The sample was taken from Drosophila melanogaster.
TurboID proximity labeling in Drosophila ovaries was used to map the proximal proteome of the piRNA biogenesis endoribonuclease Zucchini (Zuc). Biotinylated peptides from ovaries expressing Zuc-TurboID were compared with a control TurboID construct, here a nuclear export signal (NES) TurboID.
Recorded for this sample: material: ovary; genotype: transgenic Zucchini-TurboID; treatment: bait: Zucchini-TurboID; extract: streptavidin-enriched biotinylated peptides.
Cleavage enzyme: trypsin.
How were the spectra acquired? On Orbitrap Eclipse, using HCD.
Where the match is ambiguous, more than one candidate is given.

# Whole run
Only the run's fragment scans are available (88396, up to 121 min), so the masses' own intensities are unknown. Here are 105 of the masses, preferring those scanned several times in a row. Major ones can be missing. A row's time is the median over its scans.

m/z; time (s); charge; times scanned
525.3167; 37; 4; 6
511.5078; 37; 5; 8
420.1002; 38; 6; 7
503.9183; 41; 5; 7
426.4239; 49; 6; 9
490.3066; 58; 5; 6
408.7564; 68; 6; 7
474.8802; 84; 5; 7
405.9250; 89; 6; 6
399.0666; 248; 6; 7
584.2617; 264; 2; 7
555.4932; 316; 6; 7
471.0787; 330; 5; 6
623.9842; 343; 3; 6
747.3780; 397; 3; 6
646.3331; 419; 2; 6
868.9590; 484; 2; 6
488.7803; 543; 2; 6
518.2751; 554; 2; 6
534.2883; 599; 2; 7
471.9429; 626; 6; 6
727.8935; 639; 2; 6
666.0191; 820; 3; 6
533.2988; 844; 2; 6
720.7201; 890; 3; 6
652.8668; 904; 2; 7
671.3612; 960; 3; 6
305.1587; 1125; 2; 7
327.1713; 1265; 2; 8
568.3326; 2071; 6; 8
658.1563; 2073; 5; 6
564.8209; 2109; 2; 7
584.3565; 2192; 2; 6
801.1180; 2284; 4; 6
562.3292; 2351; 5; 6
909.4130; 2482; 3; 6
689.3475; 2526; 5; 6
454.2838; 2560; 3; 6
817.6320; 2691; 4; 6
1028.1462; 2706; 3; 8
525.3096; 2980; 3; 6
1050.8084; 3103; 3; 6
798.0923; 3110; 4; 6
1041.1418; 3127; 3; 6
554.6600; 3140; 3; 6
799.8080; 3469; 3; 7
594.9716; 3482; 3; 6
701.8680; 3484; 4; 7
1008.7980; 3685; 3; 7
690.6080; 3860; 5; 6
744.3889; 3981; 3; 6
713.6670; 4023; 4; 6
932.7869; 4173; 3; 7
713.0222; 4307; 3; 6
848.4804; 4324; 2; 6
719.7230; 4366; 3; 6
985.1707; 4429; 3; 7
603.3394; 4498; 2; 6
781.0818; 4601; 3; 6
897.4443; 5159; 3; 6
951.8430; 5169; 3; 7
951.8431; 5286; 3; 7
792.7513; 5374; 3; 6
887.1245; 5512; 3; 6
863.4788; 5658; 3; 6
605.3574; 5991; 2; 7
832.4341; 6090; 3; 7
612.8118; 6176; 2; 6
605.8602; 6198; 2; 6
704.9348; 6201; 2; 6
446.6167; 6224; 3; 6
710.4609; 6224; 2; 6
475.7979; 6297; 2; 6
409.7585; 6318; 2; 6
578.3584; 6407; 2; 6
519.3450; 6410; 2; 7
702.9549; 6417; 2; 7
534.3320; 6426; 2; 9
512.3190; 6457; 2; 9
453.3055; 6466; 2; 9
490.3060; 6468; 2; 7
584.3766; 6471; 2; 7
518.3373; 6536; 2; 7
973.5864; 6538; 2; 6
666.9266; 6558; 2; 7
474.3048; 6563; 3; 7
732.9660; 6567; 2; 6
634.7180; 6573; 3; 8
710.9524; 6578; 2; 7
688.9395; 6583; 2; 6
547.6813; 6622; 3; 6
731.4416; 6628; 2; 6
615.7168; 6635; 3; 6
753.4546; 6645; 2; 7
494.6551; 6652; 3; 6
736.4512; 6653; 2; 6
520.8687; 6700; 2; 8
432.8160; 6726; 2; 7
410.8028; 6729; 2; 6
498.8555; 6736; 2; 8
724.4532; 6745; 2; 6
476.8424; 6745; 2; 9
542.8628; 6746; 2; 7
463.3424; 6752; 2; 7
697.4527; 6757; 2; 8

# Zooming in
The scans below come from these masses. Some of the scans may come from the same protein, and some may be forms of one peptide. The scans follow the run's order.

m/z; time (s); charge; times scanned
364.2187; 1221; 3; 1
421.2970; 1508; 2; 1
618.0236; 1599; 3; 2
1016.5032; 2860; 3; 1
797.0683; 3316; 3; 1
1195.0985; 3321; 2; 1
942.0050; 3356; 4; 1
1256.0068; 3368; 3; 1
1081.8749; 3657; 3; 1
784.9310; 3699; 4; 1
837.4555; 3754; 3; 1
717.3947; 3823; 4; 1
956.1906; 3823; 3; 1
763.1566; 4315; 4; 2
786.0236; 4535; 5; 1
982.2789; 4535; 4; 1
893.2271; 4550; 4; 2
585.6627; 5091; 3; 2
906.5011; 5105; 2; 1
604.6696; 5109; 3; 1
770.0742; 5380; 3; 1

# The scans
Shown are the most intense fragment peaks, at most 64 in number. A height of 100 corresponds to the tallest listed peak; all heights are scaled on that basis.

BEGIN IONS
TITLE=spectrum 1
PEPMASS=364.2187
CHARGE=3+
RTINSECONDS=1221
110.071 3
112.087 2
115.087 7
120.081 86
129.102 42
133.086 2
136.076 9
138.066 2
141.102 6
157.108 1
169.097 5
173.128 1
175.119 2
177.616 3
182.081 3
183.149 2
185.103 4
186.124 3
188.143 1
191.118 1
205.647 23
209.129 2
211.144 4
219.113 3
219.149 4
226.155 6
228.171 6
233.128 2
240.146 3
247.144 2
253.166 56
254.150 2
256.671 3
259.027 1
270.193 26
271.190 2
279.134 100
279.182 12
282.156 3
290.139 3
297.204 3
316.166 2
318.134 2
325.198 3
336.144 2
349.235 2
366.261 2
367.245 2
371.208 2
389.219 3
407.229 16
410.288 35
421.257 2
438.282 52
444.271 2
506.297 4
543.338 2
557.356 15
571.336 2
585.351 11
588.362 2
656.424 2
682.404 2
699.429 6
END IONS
Peak annotations:
ion	m/z
y2	279.13
immonium F	120.08
b2-NH3	253.17
b4	438.28
a4	410.29
b2	270.19
y3	407.23
a5	557.36
b5	585.35
immonium Y	136.08
PA-CO internal	141.10
KP internal	226.16
VK internal	228.17
PA internal	169.10
FV-CO internal	219.15
y4	506.30
y3-H2O	389.22
AF internal	219.11
RPA internal	325.20
y1	182.08
b3	367.25
PAF internal	316.17
FV internal	247.14
immonium R-NH3	112.09
b3-H2O^2+	175.12
b4-NH3	421.26
b3-H2O	349.24
AF-CO internal	191.12
Best match: LRPAFVKPY 99%

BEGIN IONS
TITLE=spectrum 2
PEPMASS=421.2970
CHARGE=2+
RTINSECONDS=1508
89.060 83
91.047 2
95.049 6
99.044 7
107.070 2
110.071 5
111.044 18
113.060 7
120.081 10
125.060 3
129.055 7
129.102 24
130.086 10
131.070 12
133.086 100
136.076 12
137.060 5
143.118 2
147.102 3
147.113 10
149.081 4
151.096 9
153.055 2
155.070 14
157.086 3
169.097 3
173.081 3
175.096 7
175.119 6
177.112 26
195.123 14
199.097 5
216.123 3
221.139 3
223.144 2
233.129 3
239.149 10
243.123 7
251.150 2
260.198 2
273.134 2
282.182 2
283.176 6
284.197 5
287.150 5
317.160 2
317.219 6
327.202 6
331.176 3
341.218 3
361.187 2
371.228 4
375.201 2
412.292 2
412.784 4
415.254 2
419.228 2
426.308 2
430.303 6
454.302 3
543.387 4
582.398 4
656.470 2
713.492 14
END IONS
Peak annotations:
ion	m/z
y1-H2O	129.10
y7	713.49
y1	147.11
y1-NH3	130.09
y3	317.22
y4	430.30
y5	543.39
precursor-NH3^2+	412.78
b6	582.40
b2-NH3	169.10
b3-NH3	282.18
y6	656.47
y2	260.20
b4	412.29
Best match: KGIILGIK 90%

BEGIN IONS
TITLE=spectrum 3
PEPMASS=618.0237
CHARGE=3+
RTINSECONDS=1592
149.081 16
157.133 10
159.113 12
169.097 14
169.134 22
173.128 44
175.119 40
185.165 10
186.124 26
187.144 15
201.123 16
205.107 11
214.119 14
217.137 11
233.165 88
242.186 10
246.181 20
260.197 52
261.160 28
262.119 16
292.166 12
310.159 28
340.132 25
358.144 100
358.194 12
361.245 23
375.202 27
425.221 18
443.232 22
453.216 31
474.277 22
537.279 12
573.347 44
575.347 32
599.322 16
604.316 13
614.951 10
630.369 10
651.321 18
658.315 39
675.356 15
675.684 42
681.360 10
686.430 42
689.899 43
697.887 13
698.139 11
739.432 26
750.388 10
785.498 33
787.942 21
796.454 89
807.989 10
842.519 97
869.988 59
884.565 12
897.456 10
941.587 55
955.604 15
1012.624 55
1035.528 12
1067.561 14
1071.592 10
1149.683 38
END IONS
Peak annotations:
ion	m/z
y13^2+	869.99
y7	941.59
y4	573.35
y5	686.43
y1	175.12
y6	785.50
b8	1067.56
Best match: IHDEFIRRVLK[+42.0106]DLR 40%; [+42.0106]-IHDEFIRRVLKDLR 5%; anything else 55%

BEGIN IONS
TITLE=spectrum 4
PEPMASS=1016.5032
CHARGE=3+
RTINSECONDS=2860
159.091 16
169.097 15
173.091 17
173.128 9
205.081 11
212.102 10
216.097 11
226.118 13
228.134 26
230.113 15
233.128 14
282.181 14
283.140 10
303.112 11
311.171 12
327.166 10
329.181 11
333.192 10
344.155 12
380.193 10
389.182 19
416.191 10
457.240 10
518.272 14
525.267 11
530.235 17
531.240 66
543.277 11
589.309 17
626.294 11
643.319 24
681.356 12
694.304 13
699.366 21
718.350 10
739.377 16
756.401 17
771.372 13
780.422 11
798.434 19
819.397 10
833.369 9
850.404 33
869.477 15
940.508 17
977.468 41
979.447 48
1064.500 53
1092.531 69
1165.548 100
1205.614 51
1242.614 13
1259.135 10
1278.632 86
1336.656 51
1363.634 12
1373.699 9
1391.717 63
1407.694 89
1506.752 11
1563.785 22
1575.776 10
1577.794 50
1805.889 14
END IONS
Peak annotations:
ion	m/z
y13	1407.69
y10	1092.53
y6	531.24
y11	1205.61
y12	1336.66
y9	979.45
y8	850.40
GVA internal	228.13
y15	1563.79
b7	699.37
b8	798.43
YPGA internal	389.18
AT internal	173.09
b10	940.51
GAT internal	230.11
b9	869.48
y18	1805.89
y7	694.30
b17^2+	771.37
PGA internal	226.12
b13	1242.61
b7-H2O	681.36
b5	543.28
AAC[+57.0215] internal	303.11
b5-H2O	525.27
y14	1506.75
y2	205.08
b8-H2O	780.42
PGAT internal	327.17
b25^2+	1259.14
GAT-H2O internal	212.10
y28^2+	1373.70
Best match: EDGKLGVVAAC[+57.0215]AAGGQGVAMLIERYPGATAD 99%

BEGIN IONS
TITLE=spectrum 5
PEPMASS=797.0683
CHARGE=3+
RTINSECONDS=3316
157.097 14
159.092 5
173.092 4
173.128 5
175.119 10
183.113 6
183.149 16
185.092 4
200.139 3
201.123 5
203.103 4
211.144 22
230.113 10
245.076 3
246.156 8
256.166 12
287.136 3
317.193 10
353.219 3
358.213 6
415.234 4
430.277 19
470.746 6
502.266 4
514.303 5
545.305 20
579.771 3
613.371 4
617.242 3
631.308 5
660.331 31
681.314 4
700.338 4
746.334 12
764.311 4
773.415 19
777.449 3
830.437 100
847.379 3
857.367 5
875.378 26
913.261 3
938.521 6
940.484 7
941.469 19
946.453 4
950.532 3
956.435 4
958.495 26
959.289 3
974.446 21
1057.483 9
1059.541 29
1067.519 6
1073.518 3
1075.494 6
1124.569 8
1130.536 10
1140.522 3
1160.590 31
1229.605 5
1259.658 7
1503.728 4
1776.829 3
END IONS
Peak annotations:
ion	m/z
y8	830.44
y6	660.33
y11	1160.59
y10	1059.54
y9	958.50
PL internal	211.14
y5	545.31
y4	430.28
y9-NH3	941.47
y7	773.42
PL-CO internal	183.15
b2	157.10
b3	256.17
y1	175.12
y3	317.19
TQ internal	230.11
b11	1130.54
y2	246.16
y12	1259.66
y9-H2O	940.48
y20^2+	1067.52
VT-H2O internal	183.11
y9-H2O^2+	470.75
PLF internal	358.21
VT internal	201.12
PLFGSE internal	631.31
VT-CO internal	173.13
b12	1229.61
PLFG internal	415.23
b6	613.37
TT-H2O internal	185.09
y14	1503.73
TT internal	203.10
PLFGS internal	502.27
TQG internal	287.14
y17	1776.83
b4	353.22
ED internal	245.08
Best match: GVVPLFGSEDEVTTQGLDDLAAR 99%

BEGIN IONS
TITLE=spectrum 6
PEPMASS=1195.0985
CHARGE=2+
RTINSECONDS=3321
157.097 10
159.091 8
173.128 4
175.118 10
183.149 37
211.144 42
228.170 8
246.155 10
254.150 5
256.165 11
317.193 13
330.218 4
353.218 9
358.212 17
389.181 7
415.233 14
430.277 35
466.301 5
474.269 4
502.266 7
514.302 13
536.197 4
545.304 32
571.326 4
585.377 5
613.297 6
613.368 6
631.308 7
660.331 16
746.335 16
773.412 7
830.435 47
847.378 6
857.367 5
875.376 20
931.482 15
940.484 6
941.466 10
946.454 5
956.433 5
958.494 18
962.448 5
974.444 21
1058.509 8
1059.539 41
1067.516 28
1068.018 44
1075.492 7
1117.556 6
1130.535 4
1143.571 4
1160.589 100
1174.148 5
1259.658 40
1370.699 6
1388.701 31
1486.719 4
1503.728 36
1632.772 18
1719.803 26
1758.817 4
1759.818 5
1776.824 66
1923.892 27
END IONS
Same neutral mass as scan 5, in a different charge state and at about the same time. Shared peaks include that scan's y8, y9, y10, y11, y12, y14, y17 and y20^2+.
Peak annotations:
ion	m/z
y11	1160.59
y17	1776.82
y8	830.44
y20^2+ M+1	1068.02
PL internal	211.14
y10	1059.54
y12	1259.66
PL-CO internal	183.15
y14	1503.73
y4	430.28
y5	545.30
y13	1388.70
y20^2+	1067.52
y18	1923.89
y16	1719.80
y9	958.49
y15	1632.77
PLF internal	358.21
y6	660.33
PLFG internal	415.23
y3	317.19
b3	256.17
y9-NH3	941.47
y1	175.12
b2	157.10
y2	246.16
b4	353.22
y20-H2O^2+	1058.51
a3	228.17
y7	773.41
PLFGS internal	502.27
PLFGSE internal	631.31
y13-H2O	1370.70
b6	613.37
y9-H2O	940.48
y18^2+	962.45
y17-H2O M+1	1759.82
b5	466.30
a6	585.38
b11	1130.54
y11-NH3	1143.57
y17-H2O	1758.82
Best match: GVVPLFGSEDEVTTQGLDDLAAR 99%

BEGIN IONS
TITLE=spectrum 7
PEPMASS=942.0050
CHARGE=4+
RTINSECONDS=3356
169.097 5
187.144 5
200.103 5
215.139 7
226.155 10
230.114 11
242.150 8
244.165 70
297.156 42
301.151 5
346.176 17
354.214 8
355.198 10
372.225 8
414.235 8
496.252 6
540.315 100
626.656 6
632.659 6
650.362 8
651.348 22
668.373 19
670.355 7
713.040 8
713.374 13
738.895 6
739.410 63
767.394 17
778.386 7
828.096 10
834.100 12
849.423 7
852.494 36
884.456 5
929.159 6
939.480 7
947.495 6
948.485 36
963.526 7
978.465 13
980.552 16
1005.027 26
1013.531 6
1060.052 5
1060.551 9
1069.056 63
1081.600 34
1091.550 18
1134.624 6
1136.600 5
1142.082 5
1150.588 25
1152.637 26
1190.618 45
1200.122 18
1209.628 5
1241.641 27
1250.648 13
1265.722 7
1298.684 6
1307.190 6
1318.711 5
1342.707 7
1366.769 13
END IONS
Peak annotations:
ion	m/z
y5	540.32
y2	244.17
y7	739.41
b21^2+	1069.06
b12	1190.62
AQP internal	297.16
b19^2+	948.49
y8	852.49
y10	1081.60
b24-H2O^2+	1241.64
y11	1152.64
b20^2+	1005.03
b22^2+	1150.59
y6-NH3	651.35
y6	668.37
b23^2+	1200.12
b11	1091.55
b22^3+	767.39
y9	980.55
b10	978.47
b24^2+	1250.65
b21^3+ M+1	713.37
y13	1366.77
b24^3+	834.10
TQ internal	230.11
y3-NH3	355.20
y2-H2O	226.16
b21-NH3^2+	1060.55
b21^3+	713.04
QL internal	242.15
y3-H2O	354.21
LATQ internal	414.24
y3	372.23
b19-H2O^2+	939.48
b8	778.39
b26^2+	1342.71
b20^3+	670.36
b9	849.42
TL internal	215.14
y12	1265.72
y9-NH3	963.53
b25^2+	1307.19
b25-NH3^2+	1298.68
y11-H2O	1134.62
b19^3+	632.66
b15^2+	738.90
b27^3+	929.16
b22-NH3^2+	1142.08
AQ internal	200.10
y21-NH3^2+	1136.60
b18^2+	884.46
b21-H2O^2+	1060.05
b13	1318.71
ATQ internal	301.15
PA internal	169.10
TL-CO internal	187.14
Best match: IGGDVAQHAELVKSAFGSQLQYVTLATQIAQPAQPK 99%

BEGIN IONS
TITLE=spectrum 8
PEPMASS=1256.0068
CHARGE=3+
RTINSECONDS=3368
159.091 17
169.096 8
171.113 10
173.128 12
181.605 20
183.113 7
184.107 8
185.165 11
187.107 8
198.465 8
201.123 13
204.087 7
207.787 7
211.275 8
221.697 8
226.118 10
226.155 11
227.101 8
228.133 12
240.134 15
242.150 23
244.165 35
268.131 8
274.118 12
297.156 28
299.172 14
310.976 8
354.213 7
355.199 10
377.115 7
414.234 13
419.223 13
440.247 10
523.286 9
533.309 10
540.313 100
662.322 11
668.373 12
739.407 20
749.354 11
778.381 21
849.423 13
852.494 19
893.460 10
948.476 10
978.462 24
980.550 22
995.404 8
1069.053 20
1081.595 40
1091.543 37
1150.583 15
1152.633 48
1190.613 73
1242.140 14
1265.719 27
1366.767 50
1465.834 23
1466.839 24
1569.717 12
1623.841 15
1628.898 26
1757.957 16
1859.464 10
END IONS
Peak annotations:
ion	m/z
y5	540.31
b12	1190.61
y13	1366.77
y11	1152.63
y10	1081.60
b11	1091.54
y2	244.17
AQP internal	297.16
y12	1265.72
y15	1628.90
b10	978.46
y14 M+1	1466.84
QL internal	242.15
y14	1465.83
y9	980.55
b8	778.38
b21^2+	1069.05
y7	739.41
y8	852.49
b22^2+	1150.58
b16	1623.84
b24-NH3^2+	1242.14
VAQ internal	299.17
VT internal	201.12
LATQ internal	414.23
b9	849.42
y6	668.37
b3	228.13
VT-CO internal	173.13
y2-H2O	226.16
y3-NH3	355.20
b2	171.11
b19^2+	948.48
QP internal	226.12
y5-NH3	523.29
PA internal	169.10
y3-H2O	354.21
VT-H2O internal	183.11
Best match: IGGDVAQHAELVKSAFGSQLQYVTLATQIAQPAQPK selected as M+1 99%

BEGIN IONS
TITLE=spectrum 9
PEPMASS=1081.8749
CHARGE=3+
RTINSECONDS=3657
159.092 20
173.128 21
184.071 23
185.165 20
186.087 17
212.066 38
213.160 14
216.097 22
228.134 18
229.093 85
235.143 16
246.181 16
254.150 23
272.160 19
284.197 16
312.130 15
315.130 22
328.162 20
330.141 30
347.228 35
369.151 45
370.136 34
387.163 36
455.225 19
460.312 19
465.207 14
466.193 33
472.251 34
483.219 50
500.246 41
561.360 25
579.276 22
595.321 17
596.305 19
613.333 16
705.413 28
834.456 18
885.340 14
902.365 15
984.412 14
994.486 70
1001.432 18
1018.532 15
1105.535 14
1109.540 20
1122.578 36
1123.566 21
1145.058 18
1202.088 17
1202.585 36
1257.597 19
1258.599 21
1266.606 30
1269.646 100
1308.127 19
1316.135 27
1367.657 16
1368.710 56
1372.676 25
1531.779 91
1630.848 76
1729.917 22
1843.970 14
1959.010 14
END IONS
Peak annotations:
ion	m/z
y11	1269.65
y13	1531.78
b2	229.09
y14	1630.85
y9	994.49
y12	1368.71
b5-NH3	483.22
b4-H2O	369.15
b5	500.25
b2-NH3	212.07
y10	1122.58
b4	387.16
y21^2+ M+1	1202.59
y3	347.23
b4-NH3	370.14
a5	472.25
b3	330.14
y22^2+	1266.61
y7	705.41
y23^2+	1316.14
y5	561.36
y24^2+	1372.68
TGL-H2O internal	254.15
y15	1729.92
NT internal	216.10
ENA internal	315.13
y19^2+	1109.54
LV-CO internal	185.17
NNV internal	328.16
y4	460.31
b6-NH3	596.31
y22-H2O^2+	1257.60
TGL internal	272.16
y8	834.46
y20^2+	1145.06
NA internal	186.09
b6-H2O	595.32
y21^2+	1202.09
b6	613.33
GLL internal	284.20
y2	246.18
b3-H2O	312.13
LV internal	213.16
y16	1843.97
Best match: NNTGLLVENAEMNNVVYVFKC[+57.0215]EGSTLTVK 99%

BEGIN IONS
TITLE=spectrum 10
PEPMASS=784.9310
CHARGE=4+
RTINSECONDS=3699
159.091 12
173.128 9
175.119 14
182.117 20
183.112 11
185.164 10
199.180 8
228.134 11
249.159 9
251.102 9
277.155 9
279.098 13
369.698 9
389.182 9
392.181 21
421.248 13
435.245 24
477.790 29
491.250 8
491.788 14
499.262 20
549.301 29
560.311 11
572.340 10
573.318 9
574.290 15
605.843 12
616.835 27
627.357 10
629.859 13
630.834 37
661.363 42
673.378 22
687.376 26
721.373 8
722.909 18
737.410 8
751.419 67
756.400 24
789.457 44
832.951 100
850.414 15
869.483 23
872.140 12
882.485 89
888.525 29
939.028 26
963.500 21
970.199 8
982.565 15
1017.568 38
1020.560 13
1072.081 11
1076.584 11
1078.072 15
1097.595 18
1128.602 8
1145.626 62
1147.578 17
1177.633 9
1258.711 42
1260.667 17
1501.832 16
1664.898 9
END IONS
Peak annotations:
ion	m/z
y15^2+	832.95
y16^2+	882.49
y14^2+	751.42
y10	1145.63
y7	789.46
y11	1258.71
y6	661.36
y9	1017.57
b10^2+	630.83
b9^2+	549.30
y8	888.53
b11^2+	687.38
y17^2+	939.03
b6	756.40
b7^2+	435.25
b7	869.48
IDY internal	392.18
b4	499.26
b9	1097.60
y13^2+	722.91
b10	1260.67
y14	1501.83
b8	982.57
y19^2+	1078.07
y1	175.12
b8^2+	491.79
y11^2+	629.86
y18^2+	1020.56
DY internal	279.10
y5	560.31
NI internal	228.13
b5	627.36
y15	1664.90
b6-H2O^2+	369.70
YI-CO internal	249.16
YI internal	277.16
DY-CO internal	251.10
y10^2+	573.32
y10-NH3	1128.60
DYIV internal	491.25
Best match: NRLDKELIDYIVYGSVIQEVKTSNIAR 99%

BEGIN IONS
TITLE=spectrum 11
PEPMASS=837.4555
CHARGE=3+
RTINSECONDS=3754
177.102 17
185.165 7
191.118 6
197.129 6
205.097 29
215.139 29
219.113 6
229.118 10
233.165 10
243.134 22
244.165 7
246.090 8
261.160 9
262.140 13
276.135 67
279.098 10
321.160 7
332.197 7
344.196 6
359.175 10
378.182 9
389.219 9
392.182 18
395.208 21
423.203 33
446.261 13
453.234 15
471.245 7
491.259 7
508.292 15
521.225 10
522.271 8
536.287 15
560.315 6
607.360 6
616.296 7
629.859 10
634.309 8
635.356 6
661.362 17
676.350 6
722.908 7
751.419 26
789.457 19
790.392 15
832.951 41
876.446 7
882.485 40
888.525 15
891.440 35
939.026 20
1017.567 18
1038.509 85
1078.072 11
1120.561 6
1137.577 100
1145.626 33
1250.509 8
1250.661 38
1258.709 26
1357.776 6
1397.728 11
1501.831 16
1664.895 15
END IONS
Against scan 10, this peptide measures about 626.35 Da lighter. Recurring here: that scan's y13^2+, y14, y14^2+, y15, y15^2+, y16^2+, y17^2+ and y19^2+. Shifted by that mass: scan 10's b7 to 243.13 (b2 here), b9 to 471.25 (b4 here), b10 to 634.31 (b5 here).
Peak annotations:
ion	m/z
y15^2+	832.95
y16^2+	882.49
y10	1145.63
a2	215.14
y14^2+	751.42
y11	1258.71
b2	243.13
y17^2+	939.03
y7	789.46
IDY internal	392.18
y9	1017.57
y6	661.36
y14	1501.83
y8	888.53
b4-H2O	453.23
y15	1664.90
y19^2+	1078.07
y11^2+	629.86
b5	634.31
b5-H2O	616.30
y13^2+	722.91
b4	471.25
y12	1357.78
y5	560.32
Best match: ELIDYIVYGSVIQEVKTSNIAR 99%
Probably co-isolated: GFAFIVFTNTEAIDK/2 at m/z 836.93, with b2 205.10, y2 262.14, b3 276.14, b4 423.20, y4 446.26, b5 536.29, b6 635.36, y6 676.35, y7 790.39, y8 891.44, y9 1038.51, y10 1137.58, y11 1250.66, y12 1397.73

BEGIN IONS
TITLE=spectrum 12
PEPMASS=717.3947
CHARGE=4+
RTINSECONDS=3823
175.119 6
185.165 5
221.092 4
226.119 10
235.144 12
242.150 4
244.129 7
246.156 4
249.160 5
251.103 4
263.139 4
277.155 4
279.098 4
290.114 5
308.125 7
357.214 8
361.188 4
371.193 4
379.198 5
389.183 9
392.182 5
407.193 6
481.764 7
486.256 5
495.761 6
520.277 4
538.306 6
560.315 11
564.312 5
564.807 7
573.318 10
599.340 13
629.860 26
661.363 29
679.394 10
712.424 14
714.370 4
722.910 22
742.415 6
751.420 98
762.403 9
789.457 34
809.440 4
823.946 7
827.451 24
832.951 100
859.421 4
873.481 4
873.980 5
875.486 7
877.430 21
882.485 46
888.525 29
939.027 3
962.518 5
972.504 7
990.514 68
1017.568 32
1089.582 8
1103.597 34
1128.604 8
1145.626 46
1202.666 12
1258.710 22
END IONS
Compared with scan 10, this peptide measures about 270.15 Da lighter. Recurring here: that scan's y10^2+, y11, y11^2+, y13^2+, y14^2+, y15^2+, y16^2+ and y17^2+. Shifted by that mass: scan 10's b5 to 357.21 (b3 here), b6 to 486.26 (b4 here), b7 to 599.34 (b5 here), b8 to 712.42 (b6 here), b9 to 827.45 (b7 here).
Peak annotations:
ion	m/z
y15^2+	832.95
y14^2+	751.42
b8	990.51
y16^2+	882.49
y10	1145.63
b9	1103.60
y7	789.46
y9	1017.57
y6	661.36
y8	888.53
y11^2+	629.86
b7	827.45
y11	1258.71
y13^2+	722.91
b6	712.42
b5	599.34
b10	1202.67
VY-CO internal	235.14
y5	560.32
y12^2+	679.39
y10^2+	573.32
b3	357.21
y10-NH3	1128.60
DK internal	244.13
y15-H2O^2+	823.95
y10-NH3^2+	564.81
b8-H2O	972.50
YGS internal	308.13
y14-H2O^2+	742.42
b8^2+	495.76
VYGS internal	407.19
y1	175.12
b4	486.26
y16-NH3^2+	873.98
y10-H2O^2+	564.31
YGS-H2O internal	290.11
a8	962.52
IDY internal	392.18
YI-CO internal	249.16
IQ internal	242.15
YG internal	221.09
VY internal	263.14
IQE internal	371.19
y16-H2O^2+	873.48
b7-H2O	809.44
DY internal	279.10
YI internal	277.16
y2	246.16
DY-CO internal	251.10
y17^2+	939.03
Best match: LDKELIDYIVYGSVIQEVKTSNIAR 99%

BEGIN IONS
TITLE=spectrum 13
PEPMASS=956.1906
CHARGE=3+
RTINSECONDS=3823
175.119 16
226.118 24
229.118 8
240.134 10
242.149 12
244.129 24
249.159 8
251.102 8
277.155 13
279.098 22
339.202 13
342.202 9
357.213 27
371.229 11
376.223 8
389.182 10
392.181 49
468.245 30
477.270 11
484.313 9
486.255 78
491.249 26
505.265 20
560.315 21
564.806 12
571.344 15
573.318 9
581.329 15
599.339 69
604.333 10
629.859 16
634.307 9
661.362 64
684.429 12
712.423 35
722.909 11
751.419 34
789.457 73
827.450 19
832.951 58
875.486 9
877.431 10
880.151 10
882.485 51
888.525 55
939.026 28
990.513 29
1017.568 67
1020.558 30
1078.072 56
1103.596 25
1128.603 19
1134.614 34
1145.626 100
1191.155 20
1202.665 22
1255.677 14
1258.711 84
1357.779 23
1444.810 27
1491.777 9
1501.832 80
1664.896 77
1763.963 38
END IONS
Same neutral mass as scan 12, at another charge and at about the same time. The peaks in common include scan 12's y10^2+, y11, y11^2+, y13^2+, y14^2+, y15^2+, y16^2+ and y17^2+.
Peak annotations:
ion	m/z
y10	1145.63
y11	1258.71
y14	1501.83
b4	486.26
y15	1664.90
y7	789.46
b5	599.34
y9	1017.57
y6	661.36
y15^2+	832.95
y19^2+	1078.07
y8	888.53
y16^2+	882.49
IDY internal	392.18
y16	1763.96
b6	712.42
y14^2+	751.42
y20^2+	1134.61
y18^2+	1020.56
b4-H2O	468.25
b8	990.51
y17^2+	939.03
b3	357.21
y13	1444.81
DYIV internal	491.25
b9	1103.60
DK internal	244.13
y12	1357.78
DY internal	279.10
b10	1202.67
y5	560.32
y21^2+	1191.16
LIDY internal	505.27
y10-NH3	1128.60
b7	827.45
y1	175.12
y11^2+	629.86
b5-H2O	581.33
a5	571.34
y22^2+	1255.68
b3-H2O	339.20
YI internal	277.16
IQ internal	242.15
y10-NH3^2+	564.81
a6	684.43
y13^2+	722.91
KEL internal	371.23
y23^3+	880.15
y10^2+	573.32
KELI internal	484.31
b13-H2O	1491.78
LID internal	342.20
DY-CO internal	251.10
YI-CO internal	249.16
b2	229.12
YIV internal	376.22
Best match: LDKELIDYIVYGSVIQEVKTSNIAR 99%

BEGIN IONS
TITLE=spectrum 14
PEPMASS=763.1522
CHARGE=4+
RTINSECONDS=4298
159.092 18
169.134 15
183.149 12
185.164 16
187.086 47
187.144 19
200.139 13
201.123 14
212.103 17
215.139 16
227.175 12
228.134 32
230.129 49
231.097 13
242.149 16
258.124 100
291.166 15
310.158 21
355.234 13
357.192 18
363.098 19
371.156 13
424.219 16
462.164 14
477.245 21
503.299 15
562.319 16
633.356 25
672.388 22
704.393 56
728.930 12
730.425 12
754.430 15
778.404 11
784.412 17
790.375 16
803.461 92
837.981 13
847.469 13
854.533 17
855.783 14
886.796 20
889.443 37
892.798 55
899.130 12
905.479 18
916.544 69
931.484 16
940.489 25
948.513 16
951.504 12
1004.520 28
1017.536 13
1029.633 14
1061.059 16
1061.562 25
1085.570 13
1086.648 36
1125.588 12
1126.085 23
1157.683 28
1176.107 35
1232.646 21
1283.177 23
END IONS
Peak annotations:
ion	m/z
b2	258.12
a2	230.13
y20^2+	1176.11
y17^2+	1004.52
y16^2+	940.49
y18^2+ M+1	1061.56
y19^2+ M+1	1126.09
y22^2+	1283.18
y4	477.25
y21^2+	1232.65
b3	357.19
immonium W	159.09
y20^3+	784.41
y9	948.51
y18^2+	1061.06
y24^3+	931.48
y3	291.17
y22^3+	855.78
y10	1085.57
y8	847.47
y19^2+	1125.59
Best match: AWVQTLTELQAYIRQYHTTGLVWSGK 99%
Probably co-isolated: SDC[+57.0215]VSKLVKIAGIIVAASGISAK/3 at m/z 763.11, with b3 363.10, b4 462.16, y6 562.32, y7 633.36, y8 704.39, b7 790.38, y9 803.46, b8 889.44, y10 916.54, b9 1017.54, y11 1029.63, y12 1086.65, y13 1157.68

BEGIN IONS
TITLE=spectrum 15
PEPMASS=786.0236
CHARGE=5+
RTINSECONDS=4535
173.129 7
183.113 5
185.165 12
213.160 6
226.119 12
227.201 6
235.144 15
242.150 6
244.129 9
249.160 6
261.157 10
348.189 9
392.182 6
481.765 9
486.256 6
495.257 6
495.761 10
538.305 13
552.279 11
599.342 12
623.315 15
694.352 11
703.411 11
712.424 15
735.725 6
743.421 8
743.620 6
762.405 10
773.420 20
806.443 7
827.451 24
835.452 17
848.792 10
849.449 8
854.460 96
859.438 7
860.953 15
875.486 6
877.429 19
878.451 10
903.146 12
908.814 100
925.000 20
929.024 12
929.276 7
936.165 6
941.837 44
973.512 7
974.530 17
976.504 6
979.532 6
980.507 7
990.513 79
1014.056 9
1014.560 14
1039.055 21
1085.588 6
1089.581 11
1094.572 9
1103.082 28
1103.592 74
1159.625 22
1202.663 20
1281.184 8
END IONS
Compared with scan 13, the neutral mass is about 1059.53 Da heavier. The peaks in common include scan 13's b4, b5, b6, b7, b8, b9 and b10. Moved by the same mass, divided by the ion's charge: that scan's y10^2+ to 1103.08 (y21^2+ here), y11^2+ to 1159.63 (y22^2+ here), y14^2+ to 1281.18 (y25^2+ here).
Peak annotations:
ion	m/z
y26^3+	908.81
y25^3+	854.46
b8	990.51
b9	1103.59
y27^3+	941.84
y21^2+	1103.08
b7	827.45
y22^2+	1159.63
y20^2+	1039.06
b10	1202.66
y18^2+	925.00
y22^3+	773.42
y19^2+	974.53
y24^3+	835.45
b6	712.42
y17^2+	860.95
y6	623.32
b5	599.34
IV-CO internal	185.17
y7	694.35
y5	552.28
b8^2+	495.76
y2	261.16
y2-NH3	244.13
y3	348.19
y21-NH3^2+	1094.57
y25^2+	1281.18
y23^3+	806.44
y4	495.26
y21^3+	735.73
IQ internal	242.15
b9-H2O	1085.59
b4	486.26
y28^3+	979.53
IDY internal	392.18
IV internal	213.16
Best match: LDKELIDYIVYGSVIQEVKTSNIAREAALAAGFSNK 99%

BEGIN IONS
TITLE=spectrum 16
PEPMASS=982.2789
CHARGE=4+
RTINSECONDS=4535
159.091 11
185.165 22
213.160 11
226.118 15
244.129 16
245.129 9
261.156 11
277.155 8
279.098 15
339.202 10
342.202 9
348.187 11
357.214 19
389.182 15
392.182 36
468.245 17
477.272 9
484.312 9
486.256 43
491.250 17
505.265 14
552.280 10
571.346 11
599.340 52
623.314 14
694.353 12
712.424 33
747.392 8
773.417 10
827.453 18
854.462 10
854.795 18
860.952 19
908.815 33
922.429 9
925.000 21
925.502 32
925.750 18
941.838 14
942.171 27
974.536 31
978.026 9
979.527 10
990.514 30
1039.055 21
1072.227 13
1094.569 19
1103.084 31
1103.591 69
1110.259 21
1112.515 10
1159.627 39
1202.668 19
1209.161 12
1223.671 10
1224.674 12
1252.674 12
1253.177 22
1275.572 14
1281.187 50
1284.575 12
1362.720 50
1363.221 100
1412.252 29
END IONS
The same neutral mass as scan 15, at another charge and at about the same time. Recurring here: that scan's y21^2+, y22^2+, y22^3+, y25^2+, y25^3+, y26^3+, y27^3+ and y28^3+.
Peak annotations:
ion	m/z
y26^2+ M+1	1363.22
b9	1103.59
b5	599.34
y25^2+	1281.19
y26^2+	1362.72
b4	486.26
y22^2+	1159.63
IDY internal	392.18
b6	712.42
y26^3+	908.82
b16^2+	925.50
y21^2+	1103.08
y19^2+	974.54
b8	990.51
y27^2+	1412.25
y27^3+ M+1	942.17
IV-CO internal	185.17
y24^2+ M+1	1253.18
y18^2+	925.00
y20^2+	1039.06
y21-NH3^2+	1094.57
b3	357.21
b10	1202.67
y17^2+	860.95
b7	827.45
y25^3+ M+1	854.80
DYIV internal	491.25
b4-H2O	468.25
y2-NH3	244.13
DY internal	279.10
LIDY internal	505.27
y6	623.31
y27^3+	941.84
y30^3+	1072.23
y7	694.35
y23^2+	1209.16
y24^2+	1252.67
y3	348.19
y2	261.16
IV internal	213.16
a5	571.35
y28^3+	979.53
y25^3+	854.46
y22^3+	773.42
b3-H2O	339.20
y5	552.28
LID internal	342.20
KELI internal	484.31
precursor-NH3^4+	978.03
YI internal	277.16
Best match: LDKELIDYIVYGSVIQEVKTSNIAREAALAAGFSNK 99%

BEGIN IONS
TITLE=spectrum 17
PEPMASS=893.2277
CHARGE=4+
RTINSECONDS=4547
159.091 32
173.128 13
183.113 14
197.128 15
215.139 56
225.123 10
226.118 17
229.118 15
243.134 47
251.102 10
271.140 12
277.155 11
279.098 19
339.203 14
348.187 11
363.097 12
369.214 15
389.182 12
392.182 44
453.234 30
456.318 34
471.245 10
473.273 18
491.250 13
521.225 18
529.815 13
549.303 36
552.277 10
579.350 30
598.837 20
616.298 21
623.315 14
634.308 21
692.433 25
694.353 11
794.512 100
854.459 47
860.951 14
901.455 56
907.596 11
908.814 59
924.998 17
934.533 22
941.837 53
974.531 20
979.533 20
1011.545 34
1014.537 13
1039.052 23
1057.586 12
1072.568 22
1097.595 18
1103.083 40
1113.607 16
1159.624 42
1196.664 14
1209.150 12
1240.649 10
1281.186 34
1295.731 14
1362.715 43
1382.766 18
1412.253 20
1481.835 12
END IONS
Relative to scan 15, this peptide measures about 356.20 Da lighter. Recurring here: that scan's y20^2+, y21^2+, y22^2+, y25^2+, y25^3+, y26^3+, y27^3+ and y28^3+. Moved by the same mass: scan 15's b7 to 471.25 (b4 here), b8 to 634.31 (b5 here).
Peak annotations:
ion	m/z
y26^3+	908.81
a2	215.14
y27^3+	941.84
b2	243.13
y25^3+	854.46
IDY internal	392.18
y26^2+	1362.72
y22^2+	1159.62
y21^2+	1103.08
y25^2+	1281.19
b4-H2O	453.23
y20^2+	1039.05
b5	634.31
b5-H2O	616.30
y27^2+	1412.25
y19^2+	974.53
y28^3+	979.53
DY internal	279.10
y18^2+	925.00
ID internal	229.12
y6	623.32
y17^2+	860.95
DYIV internal	491.25
y23^2+	1209.15
y7	694.35
y3	348.19
YI internal	277.16
DY-CO internal	251.10
y5	552.28
b4	471.25
b2-H2O	225.12
Best match: ELIDYIVYGSVIQEVKTSNIAREAALAAGFSNK 99%

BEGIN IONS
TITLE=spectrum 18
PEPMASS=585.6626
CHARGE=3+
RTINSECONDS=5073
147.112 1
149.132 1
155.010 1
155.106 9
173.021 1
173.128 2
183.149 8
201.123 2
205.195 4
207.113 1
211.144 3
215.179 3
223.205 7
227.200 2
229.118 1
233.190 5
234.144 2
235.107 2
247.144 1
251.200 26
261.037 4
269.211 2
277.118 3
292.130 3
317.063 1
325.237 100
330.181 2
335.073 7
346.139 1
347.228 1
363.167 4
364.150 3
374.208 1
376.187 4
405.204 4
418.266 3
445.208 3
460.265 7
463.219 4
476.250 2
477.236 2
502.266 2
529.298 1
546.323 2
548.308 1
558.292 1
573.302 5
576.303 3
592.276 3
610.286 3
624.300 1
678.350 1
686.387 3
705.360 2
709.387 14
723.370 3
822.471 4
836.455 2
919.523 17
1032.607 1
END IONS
Peak annotations:
ion	m/z
y8	919.52
y6	709.39
y8^2+	460.27
PIYQA internal	573.30
y7	822.47
YQA internal	363.17
FEV internal	376.19
SFEV internal	463.22
SFE internal	364.15
b6	723.37
b5	576.30
y4	418.27
PIYQAI internal	686.39
y2	234.14
y5	546.32
b6-H2O	705.36
b2	201.12
a2	173.13
PIYQ internal	502.27
b4	477.24
IYQA internal	476.25
b3-H2O	330.18
b7	836.46
SFE-H2O internal	346.14
b5-H2O	558.29
y3	347.23
PIY internal	374.21
y9	1032.61
y5-NH3	529.30
y1	147.11
a5	548.31
Best match: ISFEVFLPIYQAISK 99%

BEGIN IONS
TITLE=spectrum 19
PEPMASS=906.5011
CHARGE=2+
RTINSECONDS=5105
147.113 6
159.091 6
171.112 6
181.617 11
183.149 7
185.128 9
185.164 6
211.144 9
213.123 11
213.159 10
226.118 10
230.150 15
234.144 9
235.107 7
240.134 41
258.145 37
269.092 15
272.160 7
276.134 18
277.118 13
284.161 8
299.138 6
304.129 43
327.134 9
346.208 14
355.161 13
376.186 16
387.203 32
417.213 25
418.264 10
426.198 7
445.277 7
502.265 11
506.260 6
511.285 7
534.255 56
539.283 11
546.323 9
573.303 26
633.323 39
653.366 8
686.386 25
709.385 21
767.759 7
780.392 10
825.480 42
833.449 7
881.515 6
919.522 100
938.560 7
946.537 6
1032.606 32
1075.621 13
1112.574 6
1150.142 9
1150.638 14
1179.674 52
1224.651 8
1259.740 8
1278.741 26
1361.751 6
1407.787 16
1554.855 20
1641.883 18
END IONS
Compared with scan 18, this peptide measures about 57.02 Da heavier. Shared peaks include that scan's y1, y2, y4, y5, y6, y8 and y9. Moved by the same mass: scan 18's b2 to 258.15, b4 to 534.26, b5 to 633.32, b6 to 780.39.
Peak annotations:
ion	m/z
y8	919.52
b4	534.26
y10	1179.67
b2-H2O	240.13
b5	633.32
b2	258.15
b3-H2O	387.20
y9	1032.61
PIYQA internal	573.30
y11	1278.74
PIYQAI internal	686.39
y6	709.39
y13	1554.86
y14	1641.88
y12	1407.79
FEV internal	376.19
a2	230.15
FE internal	277.12
PIYQ internal	502.27
b6	780.39
y4	418.26
y5	546.32
AI internal	185.13
LP internal	211.14
y2	234.14
SF internal	235.11
AIS internal	272.16
LP-CO internal	183.15
y1	147.11
b1	171.11
a4	506.26
Best match: [+57.0215]-ISFEVFLPIYQAISK 90%

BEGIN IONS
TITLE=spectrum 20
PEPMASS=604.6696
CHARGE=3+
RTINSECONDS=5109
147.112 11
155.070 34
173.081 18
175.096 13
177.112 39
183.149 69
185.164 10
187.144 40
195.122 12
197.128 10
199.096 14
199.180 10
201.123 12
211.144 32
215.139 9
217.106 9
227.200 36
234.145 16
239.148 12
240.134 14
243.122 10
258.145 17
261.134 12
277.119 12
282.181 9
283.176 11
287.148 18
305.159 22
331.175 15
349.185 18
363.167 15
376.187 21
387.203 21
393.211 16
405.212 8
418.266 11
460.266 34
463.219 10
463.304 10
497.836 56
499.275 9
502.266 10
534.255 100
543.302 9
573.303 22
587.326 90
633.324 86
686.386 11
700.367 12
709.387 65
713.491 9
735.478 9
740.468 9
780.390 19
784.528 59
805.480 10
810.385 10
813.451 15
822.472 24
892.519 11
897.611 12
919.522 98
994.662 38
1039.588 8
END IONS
The same neutral mass as scan 19, in a different charge state and at about the same time. Recurring here: that scan's b4, b5, b6, y1, y2, y4, y6 and y8.
Peak annotations:
ion	m/z
b4	534.26
y8	919.52
b5	633.32
y6	709.39
y8^2+	460.27
y7	822.47
PIYQA internal	573.30
b3-H2O	387.20
FEV internal	376.19
b6	780.39
b2	258.15
y2	234.15
YQA internal	363.17
b2-H2O	240.13
y4-NH3^2+	201.12
y4	418.27
y1	147.11
PIYQAI internal	686.39
PIYQ internal	502.27
SFEV internal	463.22
b3	405.21
Best match: [+57.0215]-ISFEVFLPIYQAISK 75%; anything else 25%

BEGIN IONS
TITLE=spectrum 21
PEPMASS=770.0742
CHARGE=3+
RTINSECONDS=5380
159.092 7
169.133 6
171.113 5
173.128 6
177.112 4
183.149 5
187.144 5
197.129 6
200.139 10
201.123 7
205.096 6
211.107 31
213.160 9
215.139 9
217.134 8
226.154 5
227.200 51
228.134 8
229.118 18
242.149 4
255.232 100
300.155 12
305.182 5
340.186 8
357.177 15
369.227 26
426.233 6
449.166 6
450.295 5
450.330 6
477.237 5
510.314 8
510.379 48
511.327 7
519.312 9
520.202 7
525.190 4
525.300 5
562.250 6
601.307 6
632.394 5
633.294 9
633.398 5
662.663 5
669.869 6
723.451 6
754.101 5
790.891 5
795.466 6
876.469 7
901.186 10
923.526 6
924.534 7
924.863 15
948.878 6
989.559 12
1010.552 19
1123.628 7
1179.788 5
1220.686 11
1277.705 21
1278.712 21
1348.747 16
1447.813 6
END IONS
Peak annotations:
ion	m/z
b2-H2O	211.11
y12 M+1	1278.71
y12	1277.71
y9	1010.55
b2	229.12
y13	1348.75
b4	357.18
b3	300.16
y11	1220.69
y2-H2O	200.14
b6	633.29
y5	519.31
VAG internal	228.13
y10	1123.63
y8 M+1	924.53
a2	201.12
PLSQ internal	426.23
y14	1447.81
y8	923.53
GFED internal	449.17
y7	795.47
y6	632.39
y3	305.18
Best match: [+42.0106]-SVAGFEDIVAGPLSQYLTLSAK 99%

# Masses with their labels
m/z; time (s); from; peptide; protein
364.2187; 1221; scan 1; LRPAFVKPY; Mtpbeta
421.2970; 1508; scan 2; KGIILGIK; Ald1
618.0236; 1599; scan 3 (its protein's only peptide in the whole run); IHDEFIRRVLK[+42.0106]DLR (only a guess); 10-formyltetrahydrofolate dehydrogenase (Q6NNU7), if the peptide is right (rests on one peptide)
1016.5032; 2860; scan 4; EDGKLGVVAAC[+57.0215]AAGGQGVAMLIERYPGATAD; Mtpbeta
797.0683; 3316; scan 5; GVVPLFGSEDEVTTQGLDDLAAR; Ald1
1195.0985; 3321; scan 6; GVVPLFGSEDEVTTQGLDDLAAR; Ald1
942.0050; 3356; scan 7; IGGDVAQHAELVKSAFGSQLQYVTLATQIAQPAQPK; capt
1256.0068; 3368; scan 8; IGGDVAQHAELVKSAFGSQLQYVTLATQIAQPAQPK selected as M+1; capt
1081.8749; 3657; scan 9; NNTGLLVENAEMNNVVYVFKC[+57.0215]EGSTLTVK; capt
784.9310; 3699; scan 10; NRLDKELIDYIVYGSVIQEVKTSNIAR; Mtpbeta
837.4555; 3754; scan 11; ELIDYIVYGSVIQEVKTSNIAR; Mtpbeta
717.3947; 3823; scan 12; LDKELIDYIVYGSVIQEVKTSNIAR; Mtpbeta
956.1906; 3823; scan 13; LDKELIDYIVYGSVIQEVKTSNIAR; Mtpbeta
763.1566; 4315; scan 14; AWVQTLTELQAYIRQYHTTGLVWSGK; capt
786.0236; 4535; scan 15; LDKELIDYIVYGSVIQEVKTSNIAREAALAAGFSNK; Mtpbeta
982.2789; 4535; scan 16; LDKELIDYIVYGSVIQEVKTSNIAREAALAAGFSNK; Mtpbeta
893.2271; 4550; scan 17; ELIDYIVYGSVIQEVKTSNIAREAALAAGFSNK; Mtpbeta
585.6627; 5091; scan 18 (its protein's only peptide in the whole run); ISFEVFLPIYQAISK; Mlc-c (rests on one peptide)
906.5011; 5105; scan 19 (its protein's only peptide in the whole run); [+57.0215]-ISFEVFLPIYQAISK; Mlc-c (rests on one peptide)
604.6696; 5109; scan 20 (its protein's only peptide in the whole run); [+57.0215]-ISFEVFLPIYQAISK (uncertain); Mlc-c, if the peptide is right (rests on one peptide)
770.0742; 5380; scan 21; [+42.0106]-SVAGFEDIVAGPLSQYLTLSAK; capt

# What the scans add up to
- Scans 1, 4, 10, 11, 12, 13, 15, 16 and 17: 7 peptides of acetyl-CoA C-acyltransferase (Mtpbeta, Q9W1H8). These scans cover residues 81-118, 283-291 and 439-469 of its 469 residues.
- Scans 2, 5 and 6: 2 peptides of Fructose-bisphosphate aldolase (Ald1, P07764). These scans cover residues 101-108 and 112-134 of its 361 residues.
- Scans 7, 8, 9, 14 and 21: 4 peptides of Adenylyl cyclase-associated protein (capt, Q9VPX6). These scans cover residues 361-418, 503-528 and 644-672 of its 783 residues.